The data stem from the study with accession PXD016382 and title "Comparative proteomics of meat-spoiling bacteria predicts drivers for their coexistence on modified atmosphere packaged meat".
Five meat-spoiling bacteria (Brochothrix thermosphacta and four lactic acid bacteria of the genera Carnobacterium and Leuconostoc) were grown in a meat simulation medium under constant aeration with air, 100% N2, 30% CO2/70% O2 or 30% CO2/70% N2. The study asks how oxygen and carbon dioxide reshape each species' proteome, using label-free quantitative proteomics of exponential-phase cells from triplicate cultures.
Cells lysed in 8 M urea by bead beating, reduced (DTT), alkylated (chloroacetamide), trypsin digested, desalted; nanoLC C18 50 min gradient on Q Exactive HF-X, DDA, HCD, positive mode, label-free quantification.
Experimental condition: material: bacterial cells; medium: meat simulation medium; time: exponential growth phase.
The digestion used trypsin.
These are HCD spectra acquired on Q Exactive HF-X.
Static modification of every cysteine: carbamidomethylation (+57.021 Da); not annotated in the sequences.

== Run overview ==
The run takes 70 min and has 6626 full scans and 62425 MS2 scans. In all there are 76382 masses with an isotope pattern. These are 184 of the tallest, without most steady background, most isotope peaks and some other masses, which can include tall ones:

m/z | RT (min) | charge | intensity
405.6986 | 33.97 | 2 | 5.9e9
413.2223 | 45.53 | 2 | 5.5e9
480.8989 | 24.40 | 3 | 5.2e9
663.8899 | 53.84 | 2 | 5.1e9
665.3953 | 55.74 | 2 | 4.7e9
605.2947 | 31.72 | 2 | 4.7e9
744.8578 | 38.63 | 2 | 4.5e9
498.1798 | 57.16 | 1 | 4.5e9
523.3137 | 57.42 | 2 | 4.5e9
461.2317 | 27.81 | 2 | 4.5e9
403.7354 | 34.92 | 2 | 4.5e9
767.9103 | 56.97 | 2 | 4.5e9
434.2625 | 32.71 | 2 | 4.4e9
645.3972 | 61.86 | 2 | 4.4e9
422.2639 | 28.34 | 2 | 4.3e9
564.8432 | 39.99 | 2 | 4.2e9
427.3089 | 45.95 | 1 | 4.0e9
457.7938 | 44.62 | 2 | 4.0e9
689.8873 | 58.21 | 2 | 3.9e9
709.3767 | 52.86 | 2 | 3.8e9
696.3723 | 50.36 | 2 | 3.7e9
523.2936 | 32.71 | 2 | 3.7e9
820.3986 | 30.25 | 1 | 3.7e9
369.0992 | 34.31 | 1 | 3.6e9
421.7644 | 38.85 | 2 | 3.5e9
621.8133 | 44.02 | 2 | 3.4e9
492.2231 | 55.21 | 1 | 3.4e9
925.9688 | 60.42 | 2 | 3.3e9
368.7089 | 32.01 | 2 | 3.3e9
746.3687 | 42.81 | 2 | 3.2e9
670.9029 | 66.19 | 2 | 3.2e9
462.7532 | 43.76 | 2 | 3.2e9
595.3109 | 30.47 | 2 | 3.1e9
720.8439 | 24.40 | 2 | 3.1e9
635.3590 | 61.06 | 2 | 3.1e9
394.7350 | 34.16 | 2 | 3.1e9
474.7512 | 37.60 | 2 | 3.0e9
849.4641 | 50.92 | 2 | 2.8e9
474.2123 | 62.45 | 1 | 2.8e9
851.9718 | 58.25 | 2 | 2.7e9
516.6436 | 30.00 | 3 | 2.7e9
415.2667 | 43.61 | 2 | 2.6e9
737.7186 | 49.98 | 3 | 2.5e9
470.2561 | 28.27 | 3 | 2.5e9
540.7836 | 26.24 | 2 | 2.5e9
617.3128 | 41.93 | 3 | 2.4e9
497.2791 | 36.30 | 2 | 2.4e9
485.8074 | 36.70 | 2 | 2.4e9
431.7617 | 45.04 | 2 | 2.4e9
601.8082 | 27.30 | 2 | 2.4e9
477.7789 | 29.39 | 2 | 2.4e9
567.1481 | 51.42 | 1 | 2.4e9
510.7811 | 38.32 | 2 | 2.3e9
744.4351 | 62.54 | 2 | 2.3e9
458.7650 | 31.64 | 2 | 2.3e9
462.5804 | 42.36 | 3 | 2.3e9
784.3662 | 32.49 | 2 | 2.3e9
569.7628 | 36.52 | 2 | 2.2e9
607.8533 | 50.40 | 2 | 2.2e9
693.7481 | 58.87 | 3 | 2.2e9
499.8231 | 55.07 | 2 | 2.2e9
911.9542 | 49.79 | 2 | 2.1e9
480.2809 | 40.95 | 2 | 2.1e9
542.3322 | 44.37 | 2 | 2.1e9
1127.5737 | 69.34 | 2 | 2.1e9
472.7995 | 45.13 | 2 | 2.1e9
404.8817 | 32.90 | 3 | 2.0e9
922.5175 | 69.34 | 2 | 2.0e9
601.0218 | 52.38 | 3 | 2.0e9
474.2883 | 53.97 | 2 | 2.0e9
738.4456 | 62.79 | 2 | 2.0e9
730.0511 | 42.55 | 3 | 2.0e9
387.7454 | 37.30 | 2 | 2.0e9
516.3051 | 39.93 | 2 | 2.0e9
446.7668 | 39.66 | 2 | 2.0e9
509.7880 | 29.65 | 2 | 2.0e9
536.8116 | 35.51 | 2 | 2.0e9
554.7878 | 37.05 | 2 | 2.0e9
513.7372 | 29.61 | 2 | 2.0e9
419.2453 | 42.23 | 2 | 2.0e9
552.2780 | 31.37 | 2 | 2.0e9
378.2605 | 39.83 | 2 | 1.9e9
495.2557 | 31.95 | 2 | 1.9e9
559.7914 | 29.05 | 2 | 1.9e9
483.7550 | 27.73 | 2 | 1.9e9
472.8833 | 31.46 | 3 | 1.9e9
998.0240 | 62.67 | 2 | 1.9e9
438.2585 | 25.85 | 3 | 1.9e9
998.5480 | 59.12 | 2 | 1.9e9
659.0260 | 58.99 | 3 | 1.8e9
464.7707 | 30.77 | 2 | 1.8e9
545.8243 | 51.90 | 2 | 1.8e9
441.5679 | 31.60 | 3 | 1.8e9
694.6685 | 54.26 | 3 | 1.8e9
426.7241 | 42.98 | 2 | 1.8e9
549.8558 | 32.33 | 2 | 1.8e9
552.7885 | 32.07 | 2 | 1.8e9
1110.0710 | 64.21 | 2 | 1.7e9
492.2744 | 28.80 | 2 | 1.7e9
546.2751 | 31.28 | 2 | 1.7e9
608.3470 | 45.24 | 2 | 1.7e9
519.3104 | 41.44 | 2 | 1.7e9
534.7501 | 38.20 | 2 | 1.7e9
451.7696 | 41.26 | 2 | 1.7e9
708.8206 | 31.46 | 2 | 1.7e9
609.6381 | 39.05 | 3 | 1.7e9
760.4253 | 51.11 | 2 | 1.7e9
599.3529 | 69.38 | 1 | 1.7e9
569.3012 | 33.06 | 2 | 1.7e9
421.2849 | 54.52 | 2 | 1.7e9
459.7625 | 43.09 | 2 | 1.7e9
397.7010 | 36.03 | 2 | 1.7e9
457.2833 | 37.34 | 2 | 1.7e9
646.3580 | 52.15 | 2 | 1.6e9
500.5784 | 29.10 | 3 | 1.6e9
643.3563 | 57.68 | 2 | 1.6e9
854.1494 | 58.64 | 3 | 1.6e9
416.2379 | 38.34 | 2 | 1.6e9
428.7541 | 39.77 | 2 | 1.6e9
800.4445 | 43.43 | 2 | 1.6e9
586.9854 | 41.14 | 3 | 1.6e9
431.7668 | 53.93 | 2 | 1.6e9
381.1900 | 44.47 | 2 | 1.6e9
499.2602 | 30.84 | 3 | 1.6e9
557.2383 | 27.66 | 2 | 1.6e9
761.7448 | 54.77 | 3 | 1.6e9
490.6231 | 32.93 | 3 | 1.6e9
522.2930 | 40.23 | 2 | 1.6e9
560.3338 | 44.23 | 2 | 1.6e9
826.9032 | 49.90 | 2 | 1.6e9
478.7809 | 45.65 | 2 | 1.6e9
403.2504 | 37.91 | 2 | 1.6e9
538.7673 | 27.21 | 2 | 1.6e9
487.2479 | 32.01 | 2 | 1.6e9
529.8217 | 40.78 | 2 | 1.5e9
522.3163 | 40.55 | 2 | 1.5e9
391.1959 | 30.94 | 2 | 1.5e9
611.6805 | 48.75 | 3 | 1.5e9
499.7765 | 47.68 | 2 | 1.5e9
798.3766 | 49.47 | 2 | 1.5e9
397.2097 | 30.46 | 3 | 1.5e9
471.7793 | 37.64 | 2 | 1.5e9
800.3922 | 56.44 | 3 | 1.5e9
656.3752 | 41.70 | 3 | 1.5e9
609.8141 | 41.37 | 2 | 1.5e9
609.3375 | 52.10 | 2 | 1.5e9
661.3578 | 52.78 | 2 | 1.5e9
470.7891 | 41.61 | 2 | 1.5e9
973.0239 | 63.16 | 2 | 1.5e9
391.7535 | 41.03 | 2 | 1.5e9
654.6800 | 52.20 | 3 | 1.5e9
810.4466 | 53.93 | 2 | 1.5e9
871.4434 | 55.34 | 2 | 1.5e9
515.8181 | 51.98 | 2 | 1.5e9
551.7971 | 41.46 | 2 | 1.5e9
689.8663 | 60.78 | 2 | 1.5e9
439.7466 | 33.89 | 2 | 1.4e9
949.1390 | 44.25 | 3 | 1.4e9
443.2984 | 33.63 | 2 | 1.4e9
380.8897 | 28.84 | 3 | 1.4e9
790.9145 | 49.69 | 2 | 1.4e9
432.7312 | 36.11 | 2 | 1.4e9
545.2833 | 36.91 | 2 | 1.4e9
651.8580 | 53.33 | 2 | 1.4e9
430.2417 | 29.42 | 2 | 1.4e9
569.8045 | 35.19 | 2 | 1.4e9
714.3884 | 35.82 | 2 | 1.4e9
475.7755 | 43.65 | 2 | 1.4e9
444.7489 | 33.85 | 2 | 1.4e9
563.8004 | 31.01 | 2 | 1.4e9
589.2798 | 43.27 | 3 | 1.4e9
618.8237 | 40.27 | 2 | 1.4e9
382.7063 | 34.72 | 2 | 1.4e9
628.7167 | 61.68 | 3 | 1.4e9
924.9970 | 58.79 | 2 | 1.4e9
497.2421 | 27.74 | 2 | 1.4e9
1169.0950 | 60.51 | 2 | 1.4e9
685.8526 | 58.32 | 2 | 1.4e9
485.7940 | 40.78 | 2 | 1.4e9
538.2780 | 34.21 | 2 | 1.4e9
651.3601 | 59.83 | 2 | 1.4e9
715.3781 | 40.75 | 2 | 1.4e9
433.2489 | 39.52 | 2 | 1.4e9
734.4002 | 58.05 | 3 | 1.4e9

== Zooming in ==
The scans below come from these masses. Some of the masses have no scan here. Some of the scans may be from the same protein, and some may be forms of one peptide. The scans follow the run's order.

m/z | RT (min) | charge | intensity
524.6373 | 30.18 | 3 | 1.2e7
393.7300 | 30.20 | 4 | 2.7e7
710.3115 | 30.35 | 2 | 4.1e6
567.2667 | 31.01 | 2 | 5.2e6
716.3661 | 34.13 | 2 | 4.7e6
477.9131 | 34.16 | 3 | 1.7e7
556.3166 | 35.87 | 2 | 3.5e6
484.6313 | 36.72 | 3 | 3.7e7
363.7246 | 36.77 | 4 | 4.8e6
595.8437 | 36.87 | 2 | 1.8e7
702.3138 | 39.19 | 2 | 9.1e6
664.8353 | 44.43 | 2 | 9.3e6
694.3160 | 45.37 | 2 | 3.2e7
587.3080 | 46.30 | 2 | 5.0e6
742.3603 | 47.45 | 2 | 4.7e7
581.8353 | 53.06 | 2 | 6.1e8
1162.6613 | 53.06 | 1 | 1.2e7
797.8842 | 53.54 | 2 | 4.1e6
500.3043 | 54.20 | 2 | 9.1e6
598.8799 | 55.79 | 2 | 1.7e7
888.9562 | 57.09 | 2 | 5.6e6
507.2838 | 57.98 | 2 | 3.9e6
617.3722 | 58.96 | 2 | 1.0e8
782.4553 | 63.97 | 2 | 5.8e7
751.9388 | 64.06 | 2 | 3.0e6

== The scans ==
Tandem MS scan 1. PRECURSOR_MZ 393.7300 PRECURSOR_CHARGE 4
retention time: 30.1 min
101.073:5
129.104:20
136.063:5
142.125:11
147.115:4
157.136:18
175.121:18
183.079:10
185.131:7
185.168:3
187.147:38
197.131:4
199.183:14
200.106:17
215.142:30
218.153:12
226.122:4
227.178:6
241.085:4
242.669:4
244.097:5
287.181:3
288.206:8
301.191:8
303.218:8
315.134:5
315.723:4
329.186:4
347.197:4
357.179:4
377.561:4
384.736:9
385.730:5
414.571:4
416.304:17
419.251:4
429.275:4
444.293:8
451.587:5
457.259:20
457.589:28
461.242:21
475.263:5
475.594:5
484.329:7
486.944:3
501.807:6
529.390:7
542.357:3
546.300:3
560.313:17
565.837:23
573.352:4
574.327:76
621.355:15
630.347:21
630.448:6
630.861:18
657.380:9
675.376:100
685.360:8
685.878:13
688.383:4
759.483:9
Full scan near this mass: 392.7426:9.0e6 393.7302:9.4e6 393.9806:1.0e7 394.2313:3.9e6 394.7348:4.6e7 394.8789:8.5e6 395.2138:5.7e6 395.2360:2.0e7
Assignment: LAQEGADKETILKR [99%]
Protein: DegV family protein (RAK27_17805, A0AAW9K8J9)
Interpreted peaks: 175.121 (y1); 303.218 (y2); 416.304 (y3); 529.390 (y4); 315.723 (y5 2+); 759.483 (y6); 444.293 (y7 2+); 501.807 (y8 2+); 565.837 (y10 2+); 377.561 (y10 3+); 486.944 (y13 3+); 185.131 (b2); 621.355 (y11-H2O 2+); 685.878 (y12-NH3 2+); 157.136 (a2); 244.097 (internal GAD); 315.134 (internal QEG); 101.073 (immonium Q)

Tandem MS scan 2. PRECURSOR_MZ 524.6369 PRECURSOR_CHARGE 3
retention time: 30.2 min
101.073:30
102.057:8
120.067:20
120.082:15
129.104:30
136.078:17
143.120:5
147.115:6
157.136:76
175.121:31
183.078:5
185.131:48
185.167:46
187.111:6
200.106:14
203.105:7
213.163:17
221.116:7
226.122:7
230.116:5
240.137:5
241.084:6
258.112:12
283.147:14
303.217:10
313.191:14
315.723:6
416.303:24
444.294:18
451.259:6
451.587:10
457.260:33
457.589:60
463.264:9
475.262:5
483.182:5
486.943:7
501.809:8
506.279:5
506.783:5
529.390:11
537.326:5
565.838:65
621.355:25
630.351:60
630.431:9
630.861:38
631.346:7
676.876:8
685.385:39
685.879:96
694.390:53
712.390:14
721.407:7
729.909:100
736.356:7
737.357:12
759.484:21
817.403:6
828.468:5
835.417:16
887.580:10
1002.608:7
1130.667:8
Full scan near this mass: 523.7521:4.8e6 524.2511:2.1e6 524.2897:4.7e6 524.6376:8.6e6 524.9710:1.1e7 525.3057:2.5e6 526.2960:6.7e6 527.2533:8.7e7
The same neutral mass as scan 1, at another charge and at about the same time. Recurring here: scan 1's y3, y4, y5 2+, y6, y7 2+, y8 2+, y10 2+ and y13 3+.
Assignment: LAQEGADKETILKR [99%]
Protein: DegV family protein (RAK27_17805, A0AAW9K8J9)
Interpreted peaks: 175.121 (y1); 303.217 (y2); 416.303 (y3); 529.390 (y4); 315.723 (y5 2+); 759.484 (y6); 887.580 (y7); 444.294 (y7 2+); 1002.608 (y8); 501.809 (y8 2+); 537.326 (y9 2+); 1130.667 (y10); 565.838 (y10 2+); 694.390 (y12 2+); 463.264 (y12 3+); 729.909 (y13 2+); 486.943 (y13 3+); 185.131 (b2); 313.191 (b3); 621.355 (y11-H2O 2+); 685.385 (y12-H2O 2+); 685.879 (y12-NH3 2+); 157.136 (a2); 200.106 (internal AQ); 230.116 (internal QE-CO); 258.112 (internal QE); 101.073 (immonium Q); 102.057 (immonium E)

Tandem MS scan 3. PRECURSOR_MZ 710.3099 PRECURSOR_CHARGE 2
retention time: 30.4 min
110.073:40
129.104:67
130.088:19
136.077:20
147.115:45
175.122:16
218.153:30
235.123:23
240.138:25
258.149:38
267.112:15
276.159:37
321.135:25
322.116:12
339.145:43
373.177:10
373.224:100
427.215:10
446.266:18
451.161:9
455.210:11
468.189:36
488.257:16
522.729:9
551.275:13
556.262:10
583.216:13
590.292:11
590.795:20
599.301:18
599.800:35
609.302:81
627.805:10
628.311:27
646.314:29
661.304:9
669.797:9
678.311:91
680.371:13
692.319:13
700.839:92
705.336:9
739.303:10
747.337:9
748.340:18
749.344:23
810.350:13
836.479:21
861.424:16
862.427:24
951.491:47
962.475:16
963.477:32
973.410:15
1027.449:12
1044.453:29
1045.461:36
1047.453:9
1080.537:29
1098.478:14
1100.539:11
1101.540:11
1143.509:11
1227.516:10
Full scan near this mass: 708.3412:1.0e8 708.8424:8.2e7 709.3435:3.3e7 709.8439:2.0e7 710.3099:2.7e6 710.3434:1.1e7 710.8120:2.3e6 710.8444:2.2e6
Assignment: KEDFM(ox)GMM(ox)AEAK [40%]; alternatively KEDFM(ox)GM(ox)MAEAK [40%]; alternatively KEDFMGM(ox)M(ox)AEAK [10%]
Protein: DegV family protein (RAK27_17805, A0AAW9K8J9)
Interpreted peaks (best match): 147.115 (y1); 218.153 (y2); 258.149 (b2); 373.177 (b3); 130.088 (y1-NH3); 240.138 (b2-H2O)

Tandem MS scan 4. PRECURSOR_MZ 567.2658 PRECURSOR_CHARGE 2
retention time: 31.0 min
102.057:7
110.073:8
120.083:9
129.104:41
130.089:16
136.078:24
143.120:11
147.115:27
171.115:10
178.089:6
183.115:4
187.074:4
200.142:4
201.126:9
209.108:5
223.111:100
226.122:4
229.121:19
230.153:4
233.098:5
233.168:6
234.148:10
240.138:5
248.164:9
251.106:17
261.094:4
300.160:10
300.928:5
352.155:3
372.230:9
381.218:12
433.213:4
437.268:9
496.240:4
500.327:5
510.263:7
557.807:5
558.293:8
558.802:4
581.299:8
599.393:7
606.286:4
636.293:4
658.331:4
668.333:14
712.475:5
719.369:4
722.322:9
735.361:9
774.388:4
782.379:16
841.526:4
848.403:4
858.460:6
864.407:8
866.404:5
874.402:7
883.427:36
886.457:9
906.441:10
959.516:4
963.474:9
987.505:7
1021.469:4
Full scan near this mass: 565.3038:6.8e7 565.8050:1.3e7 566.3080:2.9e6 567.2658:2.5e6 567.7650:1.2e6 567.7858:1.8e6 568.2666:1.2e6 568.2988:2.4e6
Assignment: SYTNSAEFSK [99%]
Protein: Holliday junction resolvase RecU (recU, A0AAW9KBH4)
Interpreted peaks: 147.115 (y1); 234.148 (y2); 381.218 (y3); 510.263 (y4); 581.299 (y5); 668.333 (y6); 782.379 (y7); 883.427 (y8); 251.106 (b2); 352.155 (b3); 129.104 (y1-H2O); 130.089 (y1-NH3); 866.404 (y8-NH3); 433.213 (y8-H2O 2+); 233.098 (b2-H2O); 223.111 (a2); 102.057 (immonium E); 120.083 (immonium F); 136.078 (immonium Y)

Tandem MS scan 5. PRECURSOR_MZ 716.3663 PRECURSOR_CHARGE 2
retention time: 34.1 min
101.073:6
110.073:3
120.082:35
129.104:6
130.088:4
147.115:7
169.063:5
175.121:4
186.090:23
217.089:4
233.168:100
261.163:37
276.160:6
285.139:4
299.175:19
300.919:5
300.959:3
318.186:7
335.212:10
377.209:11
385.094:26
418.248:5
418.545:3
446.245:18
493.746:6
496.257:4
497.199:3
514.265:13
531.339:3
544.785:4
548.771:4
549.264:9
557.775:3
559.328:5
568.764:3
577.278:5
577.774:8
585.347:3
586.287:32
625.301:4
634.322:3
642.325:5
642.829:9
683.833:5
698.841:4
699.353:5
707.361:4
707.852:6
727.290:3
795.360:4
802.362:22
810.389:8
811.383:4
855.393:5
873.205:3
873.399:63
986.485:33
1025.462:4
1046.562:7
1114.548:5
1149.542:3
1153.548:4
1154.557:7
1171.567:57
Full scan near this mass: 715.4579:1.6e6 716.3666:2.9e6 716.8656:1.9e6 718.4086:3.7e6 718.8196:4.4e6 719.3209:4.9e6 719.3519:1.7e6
Assignment: FIGQIACQHTEK [99%]
Protein: Transcription repressor NadR (RAK27_15800, A0AAW9JTE0)
Interpreted peaks: 147.115 (y1); 276.160 (y2); 377.209 (y3); 514.265 (y4); 642.325 (y5); 802.362 (y6); 873.399 (y7); 986.485 (y8); 493.746 (y8 2+); 1114.548 (y9); 557.775 (y9 2+); 1171.567 (y10); 586.287 (y10 2+); 642.829 (y11 2+); 261.163 (b2); 318.186 (b3); 446.245 (b4); 559.328 (b5); 129.104 (y1-H2O); 130.088 (y1-NH3); 496.257 (y4-H2O); 625.301 (y5-NH3); 855.393 (y7-H2O); 548.771 (y9-H2O 2+); 549.264 (y9-NH3 2+); 1153.548 (y10-H2O); 577.278 (y10-H2O 2+); 577.774 (y10-NH3 2+); 634.322 (y11-NH3 2+); 233.168 (a2); 418.248 (a4); 531.339 (a5); 707.361 (precursor-H2O 2+); 707.852 (precursor-NH3 2+); 186.090 (internal GQ); 299.175 (internal IGQ); 497.199 (internal ACQH); 101.073 (immonium Q); 110.073 (immonium H); 120.082 (immonium F)

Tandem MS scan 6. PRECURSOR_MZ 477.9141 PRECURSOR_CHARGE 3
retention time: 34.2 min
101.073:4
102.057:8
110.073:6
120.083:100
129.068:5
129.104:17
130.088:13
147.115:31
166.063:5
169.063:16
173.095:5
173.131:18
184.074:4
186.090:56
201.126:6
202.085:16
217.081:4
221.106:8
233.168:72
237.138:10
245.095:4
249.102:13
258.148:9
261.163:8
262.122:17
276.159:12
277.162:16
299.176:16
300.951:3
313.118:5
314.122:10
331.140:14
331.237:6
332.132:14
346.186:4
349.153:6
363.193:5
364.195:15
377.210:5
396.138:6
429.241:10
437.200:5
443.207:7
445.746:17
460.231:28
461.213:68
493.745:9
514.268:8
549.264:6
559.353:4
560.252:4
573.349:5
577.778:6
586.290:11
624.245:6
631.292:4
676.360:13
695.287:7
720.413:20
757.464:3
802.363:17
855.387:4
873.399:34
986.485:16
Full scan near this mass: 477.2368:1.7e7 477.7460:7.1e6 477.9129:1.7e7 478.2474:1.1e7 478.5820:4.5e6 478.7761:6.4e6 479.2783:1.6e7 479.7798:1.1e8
Same neutral mass as scan 5, in a different charge state and at about the same time. Recurring here: that scan's y2, y3, y4, y6, y7, y8, y8 2+ and y10 2+.
Assignment: FIGQIACQHTEK [99%]
Protein: Transcription repressor NadR (RAK27_15800, A0AAW9JTE0)
Interpreted peaks: 147.115 (y1); 276.159 (y2); 377.210 (y3); 514.268 (y4); 802.363 (y6); 873.399 (y7); 437.200 (y7 2+); 986.485 (y8); 493.745 (y8 2+); 586.290 (y10 2+); 261.163 (b2); 129.104 (y1-H2O); 130.088 (y1-NH3); 258.148 (y2-H2O); 855.387 (y7-H2O); 549.264 (y9-NH3 2+); 577.778 (y10-NH3 2+); 233.168 (a2); 186.090 (internal GQ); 299.176 (internal IGQ); 101.073 (immonium Q); 102.057 (immonium E); 110.073 (immonium H); 120.083 (immonium F)

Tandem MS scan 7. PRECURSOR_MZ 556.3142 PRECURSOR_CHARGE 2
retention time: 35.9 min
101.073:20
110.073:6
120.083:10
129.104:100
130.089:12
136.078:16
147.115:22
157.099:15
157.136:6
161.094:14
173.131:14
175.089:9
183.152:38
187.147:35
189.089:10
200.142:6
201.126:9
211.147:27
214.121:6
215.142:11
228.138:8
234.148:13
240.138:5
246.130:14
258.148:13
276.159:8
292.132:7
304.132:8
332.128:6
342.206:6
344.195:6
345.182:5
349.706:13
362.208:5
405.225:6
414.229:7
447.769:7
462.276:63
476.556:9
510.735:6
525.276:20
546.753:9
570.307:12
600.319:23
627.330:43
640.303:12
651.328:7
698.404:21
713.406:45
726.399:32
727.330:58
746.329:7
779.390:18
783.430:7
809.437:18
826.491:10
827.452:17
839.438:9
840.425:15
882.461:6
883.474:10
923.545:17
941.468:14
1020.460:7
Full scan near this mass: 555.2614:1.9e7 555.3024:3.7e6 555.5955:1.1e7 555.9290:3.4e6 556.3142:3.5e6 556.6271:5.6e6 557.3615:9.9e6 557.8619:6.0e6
Assignment: TSPIISTHAGK [99%]
Protein: DegV family protein (RAK27_17805, A0AAW9K8J9)
Interpreted peaks: 147.115 (y1); 600.319 (y6); 713.406 (y7); 826.491 (y8); 923.545 (y9); 462.276 (y9 2+); 189.089 (b2); 129.104 (y1-H2O); 130.089 (y1-NH3); 161.094 (a2); 258.148 (a3); 110.073 (immonium H)

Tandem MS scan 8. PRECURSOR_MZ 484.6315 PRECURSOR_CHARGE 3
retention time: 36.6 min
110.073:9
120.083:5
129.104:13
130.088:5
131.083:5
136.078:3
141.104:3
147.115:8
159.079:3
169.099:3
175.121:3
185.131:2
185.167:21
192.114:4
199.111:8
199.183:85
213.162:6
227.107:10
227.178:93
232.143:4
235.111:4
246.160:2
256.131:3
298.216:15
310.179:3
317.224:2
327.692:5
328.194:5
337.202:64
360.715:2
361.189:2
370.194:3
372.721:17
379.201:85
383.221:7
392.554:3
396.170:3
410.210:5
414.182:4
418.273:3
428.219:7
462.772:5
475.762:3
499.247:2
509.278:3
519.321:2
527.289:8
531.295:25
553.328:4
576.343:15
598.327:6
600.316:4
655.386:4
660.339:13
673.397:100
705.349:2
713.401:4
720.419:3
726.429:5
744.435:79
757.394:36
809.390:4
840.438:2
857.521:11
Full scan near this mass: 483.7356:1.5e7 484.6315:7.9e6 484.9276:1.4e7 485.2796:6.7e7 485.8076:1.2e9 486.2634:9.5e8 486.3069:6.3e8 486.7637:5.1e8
Compared with scan 7, this peptide measures about 340.26 Da heavier. The peaks in common include scan 7's y1, y6 and y7.
Assignment: VKLTSPIISTHAGK [60%]
Protein: DegV family protein (RAK27_17805, A0AAW9K8J9), if the peptide is right
Interpreted peaks: 147.115 (y1); 600.316 (y6); 713.401 (y7); 130.088 (y1-NH3); 418.273 (b8-NH3 2+); 726.429 (precursor 2+); 110.073 (immonium H)

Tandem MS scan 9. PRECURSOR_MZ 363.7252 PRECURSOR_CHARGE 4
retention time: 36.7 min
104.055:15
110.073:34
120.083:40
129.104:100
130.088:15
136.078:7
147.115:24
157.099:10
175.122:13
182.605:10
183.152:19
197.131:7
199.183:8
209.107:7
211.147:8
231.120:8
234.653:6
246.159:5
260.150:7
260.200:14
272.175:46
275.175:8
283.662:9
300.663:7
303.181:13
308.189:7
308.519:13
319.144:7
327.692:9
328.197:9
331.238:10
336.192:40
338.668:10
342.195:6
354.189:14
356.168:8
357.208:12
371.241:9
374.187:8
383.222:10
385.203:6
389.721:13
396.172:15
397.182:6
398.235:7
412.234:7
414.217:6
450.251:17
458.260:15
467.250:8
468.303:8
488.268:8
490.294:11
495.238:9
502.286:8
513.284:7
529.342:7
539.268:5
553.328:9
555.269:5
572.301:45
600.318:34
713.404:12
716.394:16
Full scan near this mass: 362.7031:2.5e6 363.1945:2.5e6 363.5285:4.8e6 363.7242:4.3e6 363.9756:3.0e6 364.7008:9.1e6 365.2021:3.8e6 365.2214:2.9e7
Against scan 7, this peptide measures about 340.26 Da heavier. Recurring here: scan 7's y1, y6 and y7. Shifted by that mass: that scan's b2 to 529.342 (b5 here).
Assignment: VKLTSPIISTHAGK [99%]
Protein: DegV family protein (RAK27_17805, A0AAW9K8J9)
Interpreted peaks: 147.115 (y1); 275.175 (y3); 412.234 (y4); 513.284 (y5); 600.318 (y6); 300.663 (y6 2+); 713.404 (y7); 357.208 (y7 2+); 308.519 (y9 3+); 529.342 (b5); 129.104 (y1-H2O); 130.088 (y1-NH3); 211.147 (b2-NH3); 110.073 (immonium H)

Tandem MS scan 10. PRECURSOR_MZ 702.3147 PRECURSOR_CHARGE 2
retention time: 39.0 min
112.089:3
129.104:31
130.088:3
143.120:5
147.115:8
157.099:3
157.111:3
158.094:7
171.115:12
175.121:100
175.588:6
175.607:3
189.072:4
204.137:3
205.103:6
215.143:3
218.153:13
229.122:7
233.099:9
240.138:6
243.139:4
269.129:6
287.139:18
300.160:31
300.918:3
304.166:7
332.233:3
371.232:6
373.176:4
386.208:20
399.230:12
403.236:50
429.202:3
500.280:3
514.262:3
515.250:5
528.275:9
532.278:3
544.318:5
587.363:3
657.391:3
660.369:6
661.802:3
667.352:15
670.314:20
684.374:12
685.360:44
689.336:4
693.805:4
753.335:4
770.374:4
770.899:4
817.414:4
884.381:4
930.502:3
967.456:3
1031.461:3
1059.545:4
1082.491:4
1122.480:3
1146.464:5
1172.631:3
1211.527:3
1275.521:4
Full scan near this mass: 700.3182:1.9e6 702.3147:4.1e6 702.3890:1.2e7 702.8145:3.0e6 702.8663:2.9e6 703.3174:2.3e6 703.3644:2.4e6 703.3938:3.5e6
Assignment: KEDFMGMM(ox)AEAK [45%]; alternatively KEDFMGM(ox)MAEAK [40%]
Protein: DegV family protein (RAK27_17805, A0AAW9K8J9)
Interpreted peaks (best match): 147.115 (y1); 218.153 (y2); 753.335 (y7); 884.381 (y8); 1275.521 (y11); 373.176 (b3); 129.104 (y1-H2O); 130.088 (y1-NH3); 689.336 (y7-CH4SO); 967.456 (y9-CH4SO); 1211.527 (y11-CH4SO); 240.138 (b2-H2O); 1122.480 (b10-CH4SO); 670.314 (precursor-CH4SO 2+); 693.805 (precursor-NH3 2+)

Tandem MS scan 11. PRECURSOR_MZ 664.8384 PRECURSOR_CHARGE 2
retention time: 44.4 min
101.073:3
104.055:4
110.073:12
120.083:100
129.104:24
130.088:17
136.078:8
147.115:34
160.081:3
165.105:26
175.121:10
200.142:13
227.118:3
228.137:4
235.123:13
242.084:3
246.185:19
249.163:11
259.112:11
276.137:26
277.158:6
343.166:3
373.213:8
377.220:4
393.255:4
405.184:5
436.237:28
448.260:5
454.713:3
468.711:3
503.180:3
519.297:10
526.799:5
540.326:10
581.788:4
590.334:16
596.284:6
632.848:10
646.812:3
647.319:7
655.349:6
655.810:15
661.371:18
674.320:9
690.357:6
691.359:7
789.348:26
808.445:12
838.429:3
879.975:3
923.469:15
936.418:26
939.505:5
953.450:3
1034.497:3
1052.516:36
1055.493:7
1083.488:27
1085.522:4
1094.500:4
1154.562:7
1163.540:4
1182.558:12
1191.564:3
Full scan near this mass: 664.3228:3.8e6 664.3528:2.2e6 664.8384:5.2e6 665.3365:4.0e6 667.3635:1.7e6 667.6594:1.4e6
Assignment: SRSEVDDFFVK [99%]
Protein: Transcription repressor NadR (RAK27_15800, A0AAW9JTE0)
Interpreted peaks: 147.115 (y1); 246.185 (y2); 393.255 (y3); 540.326 (y4); 655.349 (y5); 1085.522 (y9); 674.320 (b6); 789.348 (b7); 936.418 (b8); 468.711 (b8 2+); 1083.488 (b9); 1182.558 (b10); 129.104 (y1-H2O); 130.088 (y1-NH3); 227.118 (b2-NH3); 1055.493 (a9); 1154.562 (a10); 120.083 (immonium F)
Likely also present: FQEDFAAAATTR, charge 2, m/z 664.33; its peaks: 175.121 (y1); 276.137 (b2); 377.220 (y3); 405.184 (b3); 448.260 (y4); 519.297 (y5); 590.334 (y6); 661.371 (y7); 808.445 (y8); 923.469 (y9); 1052.516 (y10)

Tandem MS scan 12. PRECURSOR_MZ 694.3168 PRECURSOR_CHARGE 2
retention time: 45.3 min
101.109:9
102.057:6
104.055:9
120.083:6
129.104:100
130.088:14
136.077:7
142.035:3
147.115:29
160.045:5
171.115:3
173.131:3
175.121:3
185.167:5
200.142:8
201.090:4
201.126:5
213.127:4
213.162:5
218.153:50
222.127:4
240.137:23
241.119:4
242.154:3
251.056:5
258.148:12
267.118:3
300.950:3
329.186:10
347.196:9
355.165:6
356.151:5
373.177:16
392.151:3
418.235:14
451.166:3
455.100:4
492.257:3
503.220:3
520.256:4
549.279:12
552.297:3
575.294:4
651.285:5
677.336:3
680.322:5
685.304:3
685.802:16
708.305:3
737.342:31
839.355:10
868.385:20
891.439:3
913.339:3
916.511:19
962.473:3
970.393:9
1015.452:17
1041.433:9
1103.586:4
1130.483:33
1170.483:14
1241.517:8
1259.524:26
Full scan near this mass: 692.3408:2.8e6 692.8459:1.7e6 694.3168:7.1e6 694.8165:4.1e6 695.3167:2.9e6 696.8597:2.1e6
Assignment: KEDFMGMMAEAK [99%]
Protein: DegV family protein (RAK27_17805, A0AAW9K8J9)
Interpreted peaks: 147.115 (y1); 218.153 (y2); 347.196 (y3); 418.235 (y4); 549.279 (y5); 680.322 (y6); 737.342 (y7); 868.385 (y8); 1015.452 (y9); 1130.483 (y10); 1259.524 (y11); 258.148 (b2); 373.177 (b3); 651.285 (b5); 708.305 (b6); 839.355 (b7); 970.393 (b8); 1041.433 (b9); 1170.483 (b10); 1241.517 (b11); 129.104 (y1-H2O); 130.088 (y1-NH3); 200.142 (y2-H2O); 201.126 (y2-NH3); 329.186 (y3-H2O); 240.137 (b2-H2O); 241.119 (b2-NH3); 355.165 (b3-H2O); 356.151 (b3-NH3); 503.220 (b4-NH3); 101.109 (a1); 685.304 (precursor-H2O 2+); 685.802 (precursor-NH3 2+); 201.090 (internal AE); 392.151 (internal EDF); 102.057 (immonium E); 104.055 (immonium M); 120.083 (immonium F)

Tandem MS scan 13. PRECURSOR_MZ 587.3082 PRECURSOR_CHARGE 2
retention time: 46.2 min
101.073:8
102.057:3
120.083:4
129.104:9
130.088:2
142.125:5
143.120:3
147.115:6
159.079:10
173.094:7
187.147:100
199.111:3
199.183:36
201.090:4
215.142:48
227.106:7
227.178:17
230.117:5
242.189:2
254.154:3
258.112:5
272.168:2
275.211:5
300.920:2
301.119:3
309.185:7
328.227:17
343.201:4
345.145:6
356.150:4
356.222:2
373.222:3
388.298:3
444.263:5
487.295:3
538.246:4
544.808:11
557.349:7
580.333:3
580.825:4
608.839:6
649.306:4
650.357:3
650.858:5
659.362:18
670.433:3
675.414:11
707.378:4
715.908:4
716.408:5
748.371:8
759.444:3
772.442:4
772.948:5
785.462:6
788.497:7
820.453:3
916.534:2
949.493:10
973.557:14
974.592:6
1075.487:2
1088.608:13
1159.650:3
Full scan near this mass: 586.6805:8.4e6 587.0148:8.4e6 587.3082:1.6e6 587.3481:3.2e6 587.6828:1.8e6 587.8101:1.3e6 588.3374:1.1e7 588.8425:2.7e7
Assignment: AEGMDILATPR [90%]
Protein: Transcription repressor NadR (RAK27_15800, A0AAW9JTE0)
Interpreted peaks: 373.222 (y3); 444.263 (y4); 557.349 (y5); 670.433 (y6); 785.462 (y7); 201.090 (b2); 258.112 (b3); 173.094 (a2); 230.117 (a3); 102.057 (immonium E)

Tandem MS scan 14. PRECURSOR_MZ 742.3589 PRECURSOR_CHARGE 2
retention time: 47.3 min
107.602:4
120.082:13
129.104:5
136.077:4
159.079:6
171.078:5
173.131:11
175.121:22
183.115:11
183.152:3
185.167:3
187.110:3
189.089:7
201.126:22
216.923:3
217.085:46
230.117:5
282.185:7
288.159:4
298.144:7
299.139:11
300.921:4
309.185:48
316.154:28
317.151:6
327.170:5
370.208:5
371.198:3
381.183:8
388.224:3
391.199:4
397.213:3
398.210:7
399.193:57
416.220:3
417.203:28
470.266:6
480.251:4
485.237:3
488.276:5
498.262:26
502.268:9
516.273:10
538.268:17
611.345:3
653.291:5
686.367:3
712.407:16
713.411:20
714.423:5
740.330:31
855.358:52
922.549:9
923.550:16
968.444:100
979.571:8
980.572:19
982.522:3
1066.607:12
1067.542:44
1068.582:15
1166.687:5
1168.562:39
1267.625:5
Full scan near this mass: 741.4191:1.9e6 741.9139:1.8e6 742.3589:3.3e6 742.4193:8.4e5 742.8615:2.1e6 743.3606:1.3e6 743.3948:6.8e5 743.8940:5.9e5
Assignment: TDVTVIDSDFTDR [99%]
Protein: DegV family protein (RAK27_17805, A0AAW9K8J9)
Interpreted peaks: 175.121 (y1); 391.199 (y3); 538.268 (y4); 653.291 (y5); 740.330 (y6); 855.358 (y7); 968.444 (y8); 1168.562 (y10); 1267.625 (y11); 217.085 (b2); 316.154 (b3); 417.203 (b4); 516.273 (b5); 298.144 (b3-H2O); 399.193 (b4-H2O); 498.262 (b5-H2O); 611.345 (b6-H2O); 189.089 (a2); 288.159 (a3); 488.276 (a5); 173.131 (internal VT-CO); 183.115 (internal VT-H2O); 201.126 (internal VT); 120.082 (immonium F)
Likely also present: TGASVSGPIPLPTER, charge 2, m/z 741.41; its peaks: 159.079 (b2); 230.117 (b3); 317.151 (b4); 416.220 (b5); 502.268 (y4); 712.407 (y6); 922.549 (y8); 979.571 (y9); 1066.607 (y10)

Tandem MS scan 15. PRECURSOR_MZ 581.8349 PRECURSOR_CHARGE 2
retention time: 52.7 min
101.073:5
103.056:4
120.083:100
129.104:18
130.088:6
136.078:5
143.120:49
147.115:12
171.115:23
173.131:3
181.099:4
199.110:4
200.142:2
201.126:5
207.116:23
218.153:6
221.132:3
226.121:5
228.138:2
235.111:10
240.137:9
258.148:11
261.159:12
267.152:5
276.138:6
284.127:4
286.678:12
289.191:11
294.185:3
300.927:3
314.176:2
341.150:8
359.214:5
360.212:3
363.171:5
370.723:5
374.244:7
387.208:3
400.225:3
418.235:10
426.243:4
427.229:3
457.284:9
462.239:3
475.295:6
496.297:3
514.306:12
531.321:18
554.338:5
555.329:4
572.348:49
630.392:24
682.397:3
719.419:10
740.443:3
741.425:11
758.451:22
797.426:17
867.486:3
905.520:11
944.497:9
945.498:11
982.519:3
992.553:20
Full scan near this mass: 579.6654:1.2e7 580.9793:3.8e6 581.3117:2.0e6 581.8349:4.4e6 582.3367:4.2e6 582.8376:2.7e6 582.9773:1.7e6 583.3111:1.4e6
Assignment: GLSFQVLEAAK [99%]
Protein: DegV family protein (RAK27_17805, A0AAW9K8J9)
Interpreted peaks: 147.115 (y1); 218.153 (y2); 289.191 (y3); 418.235 (y4); 531.321 (y5); 630.392 (y6); 758.451 (y7); 905.520 (y8); 992.553 (y9); 171.115 (b2); 258.148 (b3); 129.104 (y1-H2O); 130.088 (y1-NH3); 200.142 (y2-H2O); 201.126 (y2-NH3); 400.225 (y4-H2O); 740.443 (y7-H2O); 741.425 (y7-NH3); 370.723 (y7-H2O 2+); 240.137 (b3-H2O); 387.208 (b4-H2O); 143.120 (a2); 207.116 (internal SF-CO); 228.138 (internal QV); 235.111 (internal SF); 276.138 (internal FQ); 314.176 (internal LEA); 363.171 (internal SFQ); 462.239 (internal SFQV); 101.073 (immonium Q); 120.083 (immonium F)

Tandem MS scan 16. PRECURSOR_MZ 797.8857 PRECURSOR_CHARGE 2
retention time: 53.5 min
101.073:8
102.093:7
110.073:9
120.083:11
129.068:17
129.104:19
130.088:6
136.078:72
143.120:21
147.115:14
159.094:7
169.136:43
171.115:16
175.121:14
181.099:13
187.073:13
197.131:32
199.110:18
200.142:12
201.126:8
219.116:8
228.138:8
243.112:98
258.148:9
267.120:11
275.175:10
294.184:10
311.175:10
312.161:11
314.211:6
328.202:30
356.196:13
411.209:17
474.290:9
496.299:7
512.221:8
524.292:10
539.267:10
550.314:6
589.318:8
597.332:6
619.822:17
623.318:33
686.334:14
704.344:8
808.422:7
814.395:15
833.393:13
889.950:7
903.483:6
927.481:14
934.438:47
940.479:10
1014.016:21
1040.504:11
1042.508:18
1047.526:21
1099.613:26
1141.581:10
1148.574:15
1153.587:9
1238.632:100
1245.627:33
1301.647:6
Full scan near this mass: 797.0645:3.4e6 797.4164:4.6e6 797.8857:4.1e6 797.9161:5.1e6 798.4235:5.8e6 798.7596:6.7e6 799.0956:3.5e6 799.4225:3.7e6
Assignment: EGYPTITEDDLWR [99%]
Protein: Post-transcriptional regulator (RAK27_06365, A0AAW9K083)
Interpreted peaks: 175.121 (y1); 474.290 (y3); 589.318 (y4); 704.344 (y5); 833.393 (y6); 934.438 (y7); 1047.526 (y8); 1148.574 (y9); 1245.627 (y10); 623.318 (y10 2+); 187.073 (b2); 686.334 (y5-H2O); 136.078 (immonium Y); 159.094 (immonium W)
Likely also present: GANLPVDLQFSNYR, charge 2, m/z 797.41; its peaks: 129.068 (b2); 243.112 (b3); 356.196 (b4); 539.267 (y4); 814.395 (y6); 927.481 (y7); 1042.508 (y8); 1141.581 (y9); 1238.632 (y10)

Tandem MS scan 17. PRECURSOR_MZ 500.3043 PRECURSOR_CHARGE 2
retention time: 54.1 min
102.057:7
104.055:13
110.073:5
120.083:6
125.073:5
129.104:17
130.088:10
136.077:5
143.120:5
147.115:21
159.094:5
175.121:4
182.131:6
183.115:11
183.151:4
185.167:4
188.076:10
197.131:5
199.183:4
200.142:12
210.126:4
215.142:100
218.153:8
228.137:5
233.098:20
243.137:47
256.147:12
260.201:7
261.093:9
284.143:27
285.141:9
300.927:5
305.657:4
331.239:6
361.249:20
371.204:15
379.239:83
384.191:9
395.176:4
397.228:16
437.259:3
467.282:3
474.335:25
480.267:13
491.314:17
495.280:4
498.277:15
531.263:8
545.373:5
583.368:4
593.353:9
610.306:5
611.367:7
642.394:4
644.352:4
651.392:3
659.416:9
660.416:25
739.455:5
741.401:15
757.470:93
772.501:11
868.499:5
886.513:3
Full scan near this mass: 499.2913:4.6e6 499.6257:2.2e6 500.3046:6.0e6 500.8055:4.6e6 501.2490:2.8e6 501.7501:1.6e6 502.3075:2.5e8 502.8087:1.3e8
Assignment: IEPWLTLK [99%]
Protein: Post-transcriptional regulator (RAK27_06365, A0AAW9K083)
Interpreted peaks: 147.115 (y1); 260.201 (y2); 361.249 (y3); 474.335 (y4); 660.416 (y5); 757.470 (y6); 379.239 (y6 2+); 886.513 (y7); 243.137 (b2); 129.104 (y1-H2O); 130.088 (y1-NH3); 739.455 (y6-H2O); 868.499 (y7-H2O); 215.142 (a2); 256.147 (internal PW-CO); 284.143 (internal PW); 397.228 (internal PWL); 498.277 (internal PWLT); 611.367 (internal PWLTL); 102.057 (immonium E); 159.094 (immonium W)

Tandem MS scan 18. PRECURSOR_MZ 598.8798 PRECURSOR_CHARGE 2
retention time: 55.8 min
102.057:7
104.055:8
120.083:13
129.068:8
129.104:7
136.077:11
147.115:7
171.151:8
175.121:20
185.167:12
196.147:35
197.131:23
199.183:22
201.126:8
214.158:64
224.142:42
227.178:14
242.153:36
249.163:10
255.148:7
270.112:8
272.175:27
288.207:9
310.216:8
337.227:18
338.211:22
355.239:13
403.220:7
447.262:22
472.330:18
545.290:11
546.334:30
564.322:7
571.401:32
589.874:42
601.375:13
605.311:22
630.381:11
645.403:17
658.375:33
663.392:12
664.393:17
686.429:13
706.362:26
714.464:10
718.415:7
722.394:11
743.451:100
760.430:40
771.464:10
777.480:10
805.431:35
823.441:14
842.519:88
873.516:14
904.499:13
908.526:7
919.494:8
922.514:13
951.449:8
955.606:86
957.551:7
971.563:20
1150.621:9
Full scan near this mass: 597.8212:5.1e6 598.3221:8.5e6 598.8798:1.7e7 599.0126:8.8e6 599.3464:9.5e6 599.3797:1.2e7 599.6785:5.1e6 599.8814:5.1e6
Assignment: QIIVGDVALLR [99%]
Protein: Transcription repressor NadR (RAK27_15800, A0AAW9JTE0)
Interpreted peaks: 175.121 (y1); 288.207 (y2); 472.330 (y4); 571.401 (y5); 686.429 (y6); 743.451 (y7); 842.519 (y8); 955.606 (y9); 242.153 (b2); 355.239 (b3); 224.142 (b2-H2O); 337.227 (b3-H2O); 338.211 (b3-NH3); 214.158 (a2); 589.874 (precursor-H2O 2+); 199.183 (internal II-CO); 227.178 (internal II)
Likely also present: VVTHDGITVLDVVSNVK, charge 3, m/z 599.01; its peaks: 147.115 (y1); 447.262 (y4); 546.334 (y5); 645.403 (y6); 722.394 (b7); 760.430 (y7); 823.441 (b8); 873.516 (y8); 922.514 (b9); 1150.621 (b11)

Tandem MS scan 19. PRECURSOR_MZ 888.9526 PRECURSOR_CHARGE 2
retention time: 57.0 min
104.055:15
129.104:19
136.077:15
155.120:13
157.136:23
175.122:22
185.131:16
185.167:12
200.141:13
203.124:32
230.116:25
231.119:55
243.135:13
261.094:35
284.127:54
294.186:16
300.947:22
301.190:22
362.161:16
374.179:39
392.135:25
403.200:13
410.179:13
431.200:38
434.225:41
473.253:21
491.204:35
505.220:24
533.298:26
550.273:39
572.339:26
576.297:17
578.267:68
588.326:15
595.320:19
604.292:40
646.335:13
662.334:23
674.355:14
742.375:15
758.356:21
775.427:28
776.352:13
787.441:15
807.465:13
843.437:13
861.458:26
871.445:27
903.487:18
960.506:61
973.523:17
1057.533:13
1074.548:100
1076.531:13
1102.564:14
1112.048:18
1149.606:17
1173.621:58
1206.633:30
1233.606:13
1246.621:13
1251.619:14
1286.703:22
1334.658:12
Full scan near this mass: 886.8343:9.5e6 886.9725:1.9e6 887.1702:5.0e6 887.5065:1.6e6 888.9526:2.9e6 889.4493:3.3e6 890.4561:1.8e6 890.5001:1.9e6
Assignment: VMMELVNGQLEVCVR [99%]
Protein: DegV family protein (RAK27_17805, A0AAW9K8J9)
Interpreted peaks: 175.122 (y1); 434.225 (y3); 533.298 (y4); 662.334 (y5); 775.427 (y6); 903.487 (y7); 960.506 (y8); 1074.548 (y9); 1173.621 (y10); 1286.703 (y11); 231.119 (b2); 362.161 (b3); 491.204 (b4); 604.292 (b5); 1057.533 (y9-NH3); 203.124 (a2); 576.297 (a5); 374.179 (internal MEL); 392.135 (internal MME); 473.253 (internal MELV); 505.220 (internal MMEL); 104.055 (immonium M)
Likely also present: ALEGATMEWIDGNLGAK, charge 2, m/z 888.44; its peaks: 185.131 (b2); 674.355 (y7); 787.441 (y8); 973.523 (y9); 1102.564 (y10); 1233.606 (y11); 1334.658 (y12)

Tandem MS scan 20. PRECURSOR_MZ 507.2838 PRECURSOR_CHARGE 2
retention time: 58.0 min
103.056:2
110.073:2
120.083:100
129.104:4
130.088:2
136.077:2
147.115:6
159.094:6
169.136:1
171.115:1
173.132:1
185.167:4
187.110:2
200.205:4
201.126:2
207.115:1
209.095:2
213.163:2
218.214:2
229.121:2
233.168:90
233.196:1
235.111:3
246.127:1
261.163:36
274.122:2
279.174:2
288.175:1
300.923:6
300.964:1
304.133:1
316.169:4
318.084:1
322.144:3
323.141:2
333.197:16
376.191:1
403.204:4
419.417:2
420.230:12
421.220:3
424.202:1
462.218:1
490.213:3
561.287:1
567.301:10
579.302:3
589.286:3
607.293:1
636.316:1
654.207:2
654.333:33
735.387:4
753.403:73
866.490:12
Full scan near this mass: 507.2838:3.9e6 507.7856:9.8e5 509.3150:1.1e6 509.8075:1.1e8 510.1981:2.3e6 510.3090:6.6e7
Assignment: FLVSFSWK [99%]
Protein: Post-transcriptional regulator (RAK27_06365, A0AAW9K083)
Interpreted peaks: 147.115 (y1); 333.197 (y2); 420.230 (y3); 567.301 (y4); 654.333 (y5); 753.403 (y6); 866.490 (y7); 261.163 (b2); 129.104 (y1-H2O); 130.088 (y1-NH3); 316.169 (y2-NH3); 403.204 (y3-NH3); 636.316 (y5-H2O); 735.387 (y6-H2O); 233.168 (a2); 185.167 (internal LV-CO); 187.110 (internal VS); 207.115 (internal SF-CO); 213.163 (internal LV); 235.111 (internal SF); 246.127 (internal SW-CO); 274.122 (internal SW); 304.133 (internal SFS-H2O); 322.144 (internal SFS); 120.083 (immonium F); 159.094 (immonium W)

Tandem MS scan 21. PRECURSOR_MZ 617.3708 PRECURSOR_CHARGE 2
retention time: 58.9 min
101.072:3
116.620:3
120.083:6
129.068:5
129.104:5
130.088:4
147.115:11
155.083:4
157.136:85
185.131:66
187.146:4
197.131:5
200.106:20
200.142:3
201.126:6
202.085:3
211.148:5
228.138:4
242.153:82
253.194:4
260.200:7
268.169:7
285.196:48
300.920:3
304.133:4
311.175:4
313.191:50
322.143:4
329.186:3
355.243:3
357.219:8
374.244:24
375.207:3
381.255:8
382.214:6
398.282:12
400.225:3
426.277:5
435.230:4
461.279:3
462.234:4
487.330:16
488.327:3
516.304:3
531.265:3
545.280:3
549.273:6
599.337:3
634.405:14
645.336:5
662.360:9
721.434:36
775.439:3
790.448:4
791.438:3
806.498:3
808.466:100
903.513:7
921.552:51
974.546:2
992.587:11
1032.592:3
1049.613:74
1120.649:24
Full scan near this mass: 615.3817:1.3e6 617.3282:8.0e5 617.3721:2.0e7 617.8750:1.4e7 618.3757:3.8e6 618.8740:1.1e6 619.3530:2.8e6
Assignment: LAGALSSFLNIK [99%]
Protein: DegV family protein (RAK27_17805, A0AAW9K8J9)
Interpreted peaks: 147.115 (y1); 260.200 (y2); 374.244 (y3); 487.330 (y4); 634.405 (y5); 721.434 (y6); 808.466 (y7); 921.552 (y8); 461.279 (y8 2+); 992.587 (y9); 1049.613 (y10); 1120.649 (y11); 185.131 (b2); 242.153 (b3); 313.191 (b4); 426.277 (b5); 974.546 (b10); 129.104 (y1-H2O); 130.088 (y1-NH3); 357.219 (y3-NH3); 791.438 (y7-NH3); 1032.592 (y10-NH3); 516.304 (y10-H2O 2+); 157.136 (a2); 285.196 (a4); 398.282 (a5); 101.072 (internal AG-CO); 129.068 (internal AG); 200.106 (internal AGA); 200.142 (internal LN-CO); 201.126 (internal LS); 228.138 (internal LN); 304.133 (internal SSF-H2O); 322.143 (internal SSF); 329.186 (internal GALS); 375.207 (internal FLN); 435.230 (internal LSSF); 120.083 (immonium F)

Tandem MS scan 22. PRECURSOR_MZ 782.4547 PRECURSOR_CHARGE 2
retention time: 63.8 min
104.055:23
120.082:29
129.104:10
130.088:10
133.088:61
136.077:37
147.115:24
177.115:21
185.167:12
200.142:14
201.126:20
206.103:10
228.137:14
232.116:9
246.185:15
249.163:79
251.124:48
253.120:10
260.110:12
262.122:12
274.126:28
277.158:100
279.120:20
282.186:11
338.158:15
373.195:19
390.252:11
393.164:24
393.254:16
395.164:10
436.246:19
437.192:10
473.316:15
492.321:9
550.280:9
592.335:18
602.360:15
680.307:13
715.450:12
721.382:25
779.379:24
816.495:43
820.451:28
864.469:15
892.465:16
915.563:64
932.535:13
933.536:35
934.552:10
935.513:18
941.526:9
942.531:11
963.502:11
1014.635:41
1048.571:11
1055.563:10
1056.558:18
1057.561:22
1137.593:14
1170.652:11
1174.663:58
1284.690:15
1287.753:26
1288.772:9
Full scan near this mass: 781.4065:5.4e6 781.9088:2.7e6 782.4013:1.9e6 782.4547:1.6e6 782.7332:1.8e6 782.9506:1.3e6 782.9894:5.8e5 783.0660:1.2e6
Assignment: LYICVVTLENLVK [99%]
Protein: DegV family protein (RAK27_17805, A0AAW9K8J9)
Interpreted peaks: 147.115 (y1); 246.185 (y2); 473.316 (y4); 602.360 (y5); 715.450 (y6); 816.495 (y7); 915.563 (y8); 1014.635 (y9); 1174.663 (y10); 1287.753 (y11); 277.158 (b2); 550.280 (b4); 129.104 (y1-H2O); 130.088 (y1-NH3); 249.163 (a2); 373.195 (internal ICV); 437.192 (internal YIC); 136.077 (immonium Y)

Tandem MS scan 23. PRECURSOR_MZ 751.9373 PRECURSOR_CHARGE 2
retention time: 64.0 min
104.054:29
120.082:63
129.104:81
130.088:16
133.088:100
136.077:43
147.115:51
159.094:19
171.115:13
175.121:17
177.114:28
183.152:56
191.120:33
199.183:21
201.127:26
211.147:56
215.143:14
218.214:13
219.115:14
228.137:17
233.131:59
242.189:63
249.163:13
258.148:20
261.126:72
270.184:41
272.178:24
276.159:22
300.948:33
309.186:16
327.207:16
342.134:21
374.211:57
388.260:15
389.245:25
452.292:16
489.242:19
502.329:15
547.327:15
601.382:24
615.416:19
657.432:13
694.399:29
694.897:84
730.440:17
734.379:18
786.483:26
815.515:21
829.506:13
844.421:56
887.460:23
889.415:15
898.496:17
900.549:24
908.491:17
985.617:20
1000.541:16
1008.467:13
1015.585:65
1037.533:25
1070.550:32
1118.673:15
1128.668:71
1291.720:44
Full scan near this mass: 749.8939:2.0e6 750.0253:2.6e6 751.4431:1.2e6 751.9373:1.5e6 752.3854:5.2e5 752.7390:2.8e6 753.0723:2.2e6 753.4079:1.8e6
Assignment: IPYLDAVDLIIEK via the M+1 peak [99%]
Protein: Holliday junction resolvase RecU (recU, A0AAW9KBH4)
Interpreted peaks: 147.115 (y1); 276.159 (y2); 389.245 (y3); 502.329 (y4); 615.416 (y5); 730.440 (y6); 829.506 (y7); 900.549 (y8); 1015.585 (y9); 1128.668 (y10); 1291.720 (y11); 694.897 (y12 2+); 211.147 (b2); 374.211 (b3); 887.460 (b8); 1000.541 (b9); 129.104 (y1-H2O); 130.088 (y1-NH3); 258.148 (y2-H2O); 183.152 (a2); 489.242 (internal PYLD); 136.077 (immonium Y)

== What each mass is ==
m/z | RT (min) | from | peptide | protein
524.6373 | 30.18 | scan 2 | LAQEGADKETILKR | DegV family protein (A0AAW9K8J9)
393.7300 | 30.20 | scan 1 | LAQEGADKETILKR | DegV family protein (A0AAW9K8J9)
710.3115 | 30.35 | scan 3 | KEDFM(ox)GMM(ox)AEAK (site uncertain) | DegV family protein (A0AAW9K8J9)
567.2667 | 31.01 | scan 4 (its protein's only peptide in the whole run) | SYTNSAEFSK | recU (rests on one peptide)
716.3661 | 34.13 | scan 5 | FIGQIACQHTEK | Transcription repressor NadR (A0AAW9JTE0)
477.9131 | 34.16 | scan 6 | FIGQIACQHTEK | Transcription repressor NadR (A0AAW9JTE0)
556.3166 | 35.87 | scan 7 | TSPIISTHAGK | DegV family protein (A0AAW9K8J9)
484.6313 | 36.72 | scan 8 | VKLTSPIISTHAGK (uncertain) | DegV family protein (A0AAW9K8J9), if the peptide is right
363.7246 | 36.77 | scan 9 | VKLTSPIISTHAGK | DegV family protein (A0AAW9K8J9)
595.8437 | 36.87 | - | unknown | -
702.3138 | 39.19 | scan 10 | KEDFMGMM(ox)AEAK (site uncertain) | DegV family protein (A0AAW9K8J9)
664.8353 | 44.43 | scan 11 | SRSEVDDFFVK | Transcription repressor NadR (A0AAW9JTE0)
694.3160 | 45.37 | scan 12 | KEDFMGMMAEAK | DegV family protein (A0AAW9K8J9)
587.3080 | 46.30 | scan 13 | AEGMDILATPR | Transcription repressor NadR (A0AAW9JTE0)
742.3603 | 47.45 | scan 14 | TDVTVIDSDFTDR | DegV family protein (A0AAW9K8J9)
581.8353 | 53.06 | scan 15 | GLSFQVLEAAK | DegV family protein (A0AAW9K8J9)
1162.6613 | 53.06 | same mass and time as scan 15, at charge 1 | GLSFQVLEAAK | DegV family protein (A0AAW9K8J9)
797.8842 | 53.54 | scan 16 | EGYPTITEDDLWR | Post-transcriptional regulator (A0AAW9K083)
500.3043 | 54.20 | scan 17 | IEPWLTLK | Post-transcriptional regulator (A0AAW9K083)
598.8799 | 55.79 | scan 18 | QIIVGDVALLR | Transcription repressor NadR (A0AAW9JTE0)
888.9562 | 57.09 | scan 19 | VMMELVNGQLEVCVR | DegV family protein (A0AAW9K8J9)
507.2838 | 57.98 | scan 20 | FLVSFSWK | Post-transcriptional regulator (A0AAW9K083)
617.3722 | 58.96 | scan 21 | LAGALSSFLNIK | DegV family protein (A0AAW9K8J9)
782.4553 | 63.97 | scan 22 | LYICVVTLENLVK | DegV family protein (A0AAW9K8J9)
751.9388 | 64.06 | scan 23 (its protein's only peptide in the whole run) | IPYLDAVDLIIEK via the M+1 peak | recU (rests on one peptide)

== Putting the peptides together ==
- Scans 1, 2, 3, 7, 9, 10, 12, 14, 15, 19, 21 and 22: 9 peptides of DegV family protein (RAK27_17805, A0AAW9K8J9). These scans cover residues 46-57, 109-146, 156-168, 175-201 and 257-270 of its 280 residues. Scan 8 may belong here too.
- Scans 4 and 23: 2 peptides of Holliday junction resolvase RecU (recU, A0AAW9KBH4). These scans cover residues 10-19 and 191-203 of its 206 residues.
- Scans 5, 6, 11, 13 and 18: 4 peptides of Transcription repressor NadR (RAK27_15800, A0AAW9JTE0). These scans cover residues 35-56, 69-80 and 117-127 of its 173 residues.
- Scans 16, 17 and 20: 3 peptides of Post-transcriptional regulator (RAK27_06365, A0AAW9K083). These scans cover residues 12-19 and 26-46 of its 93 residues.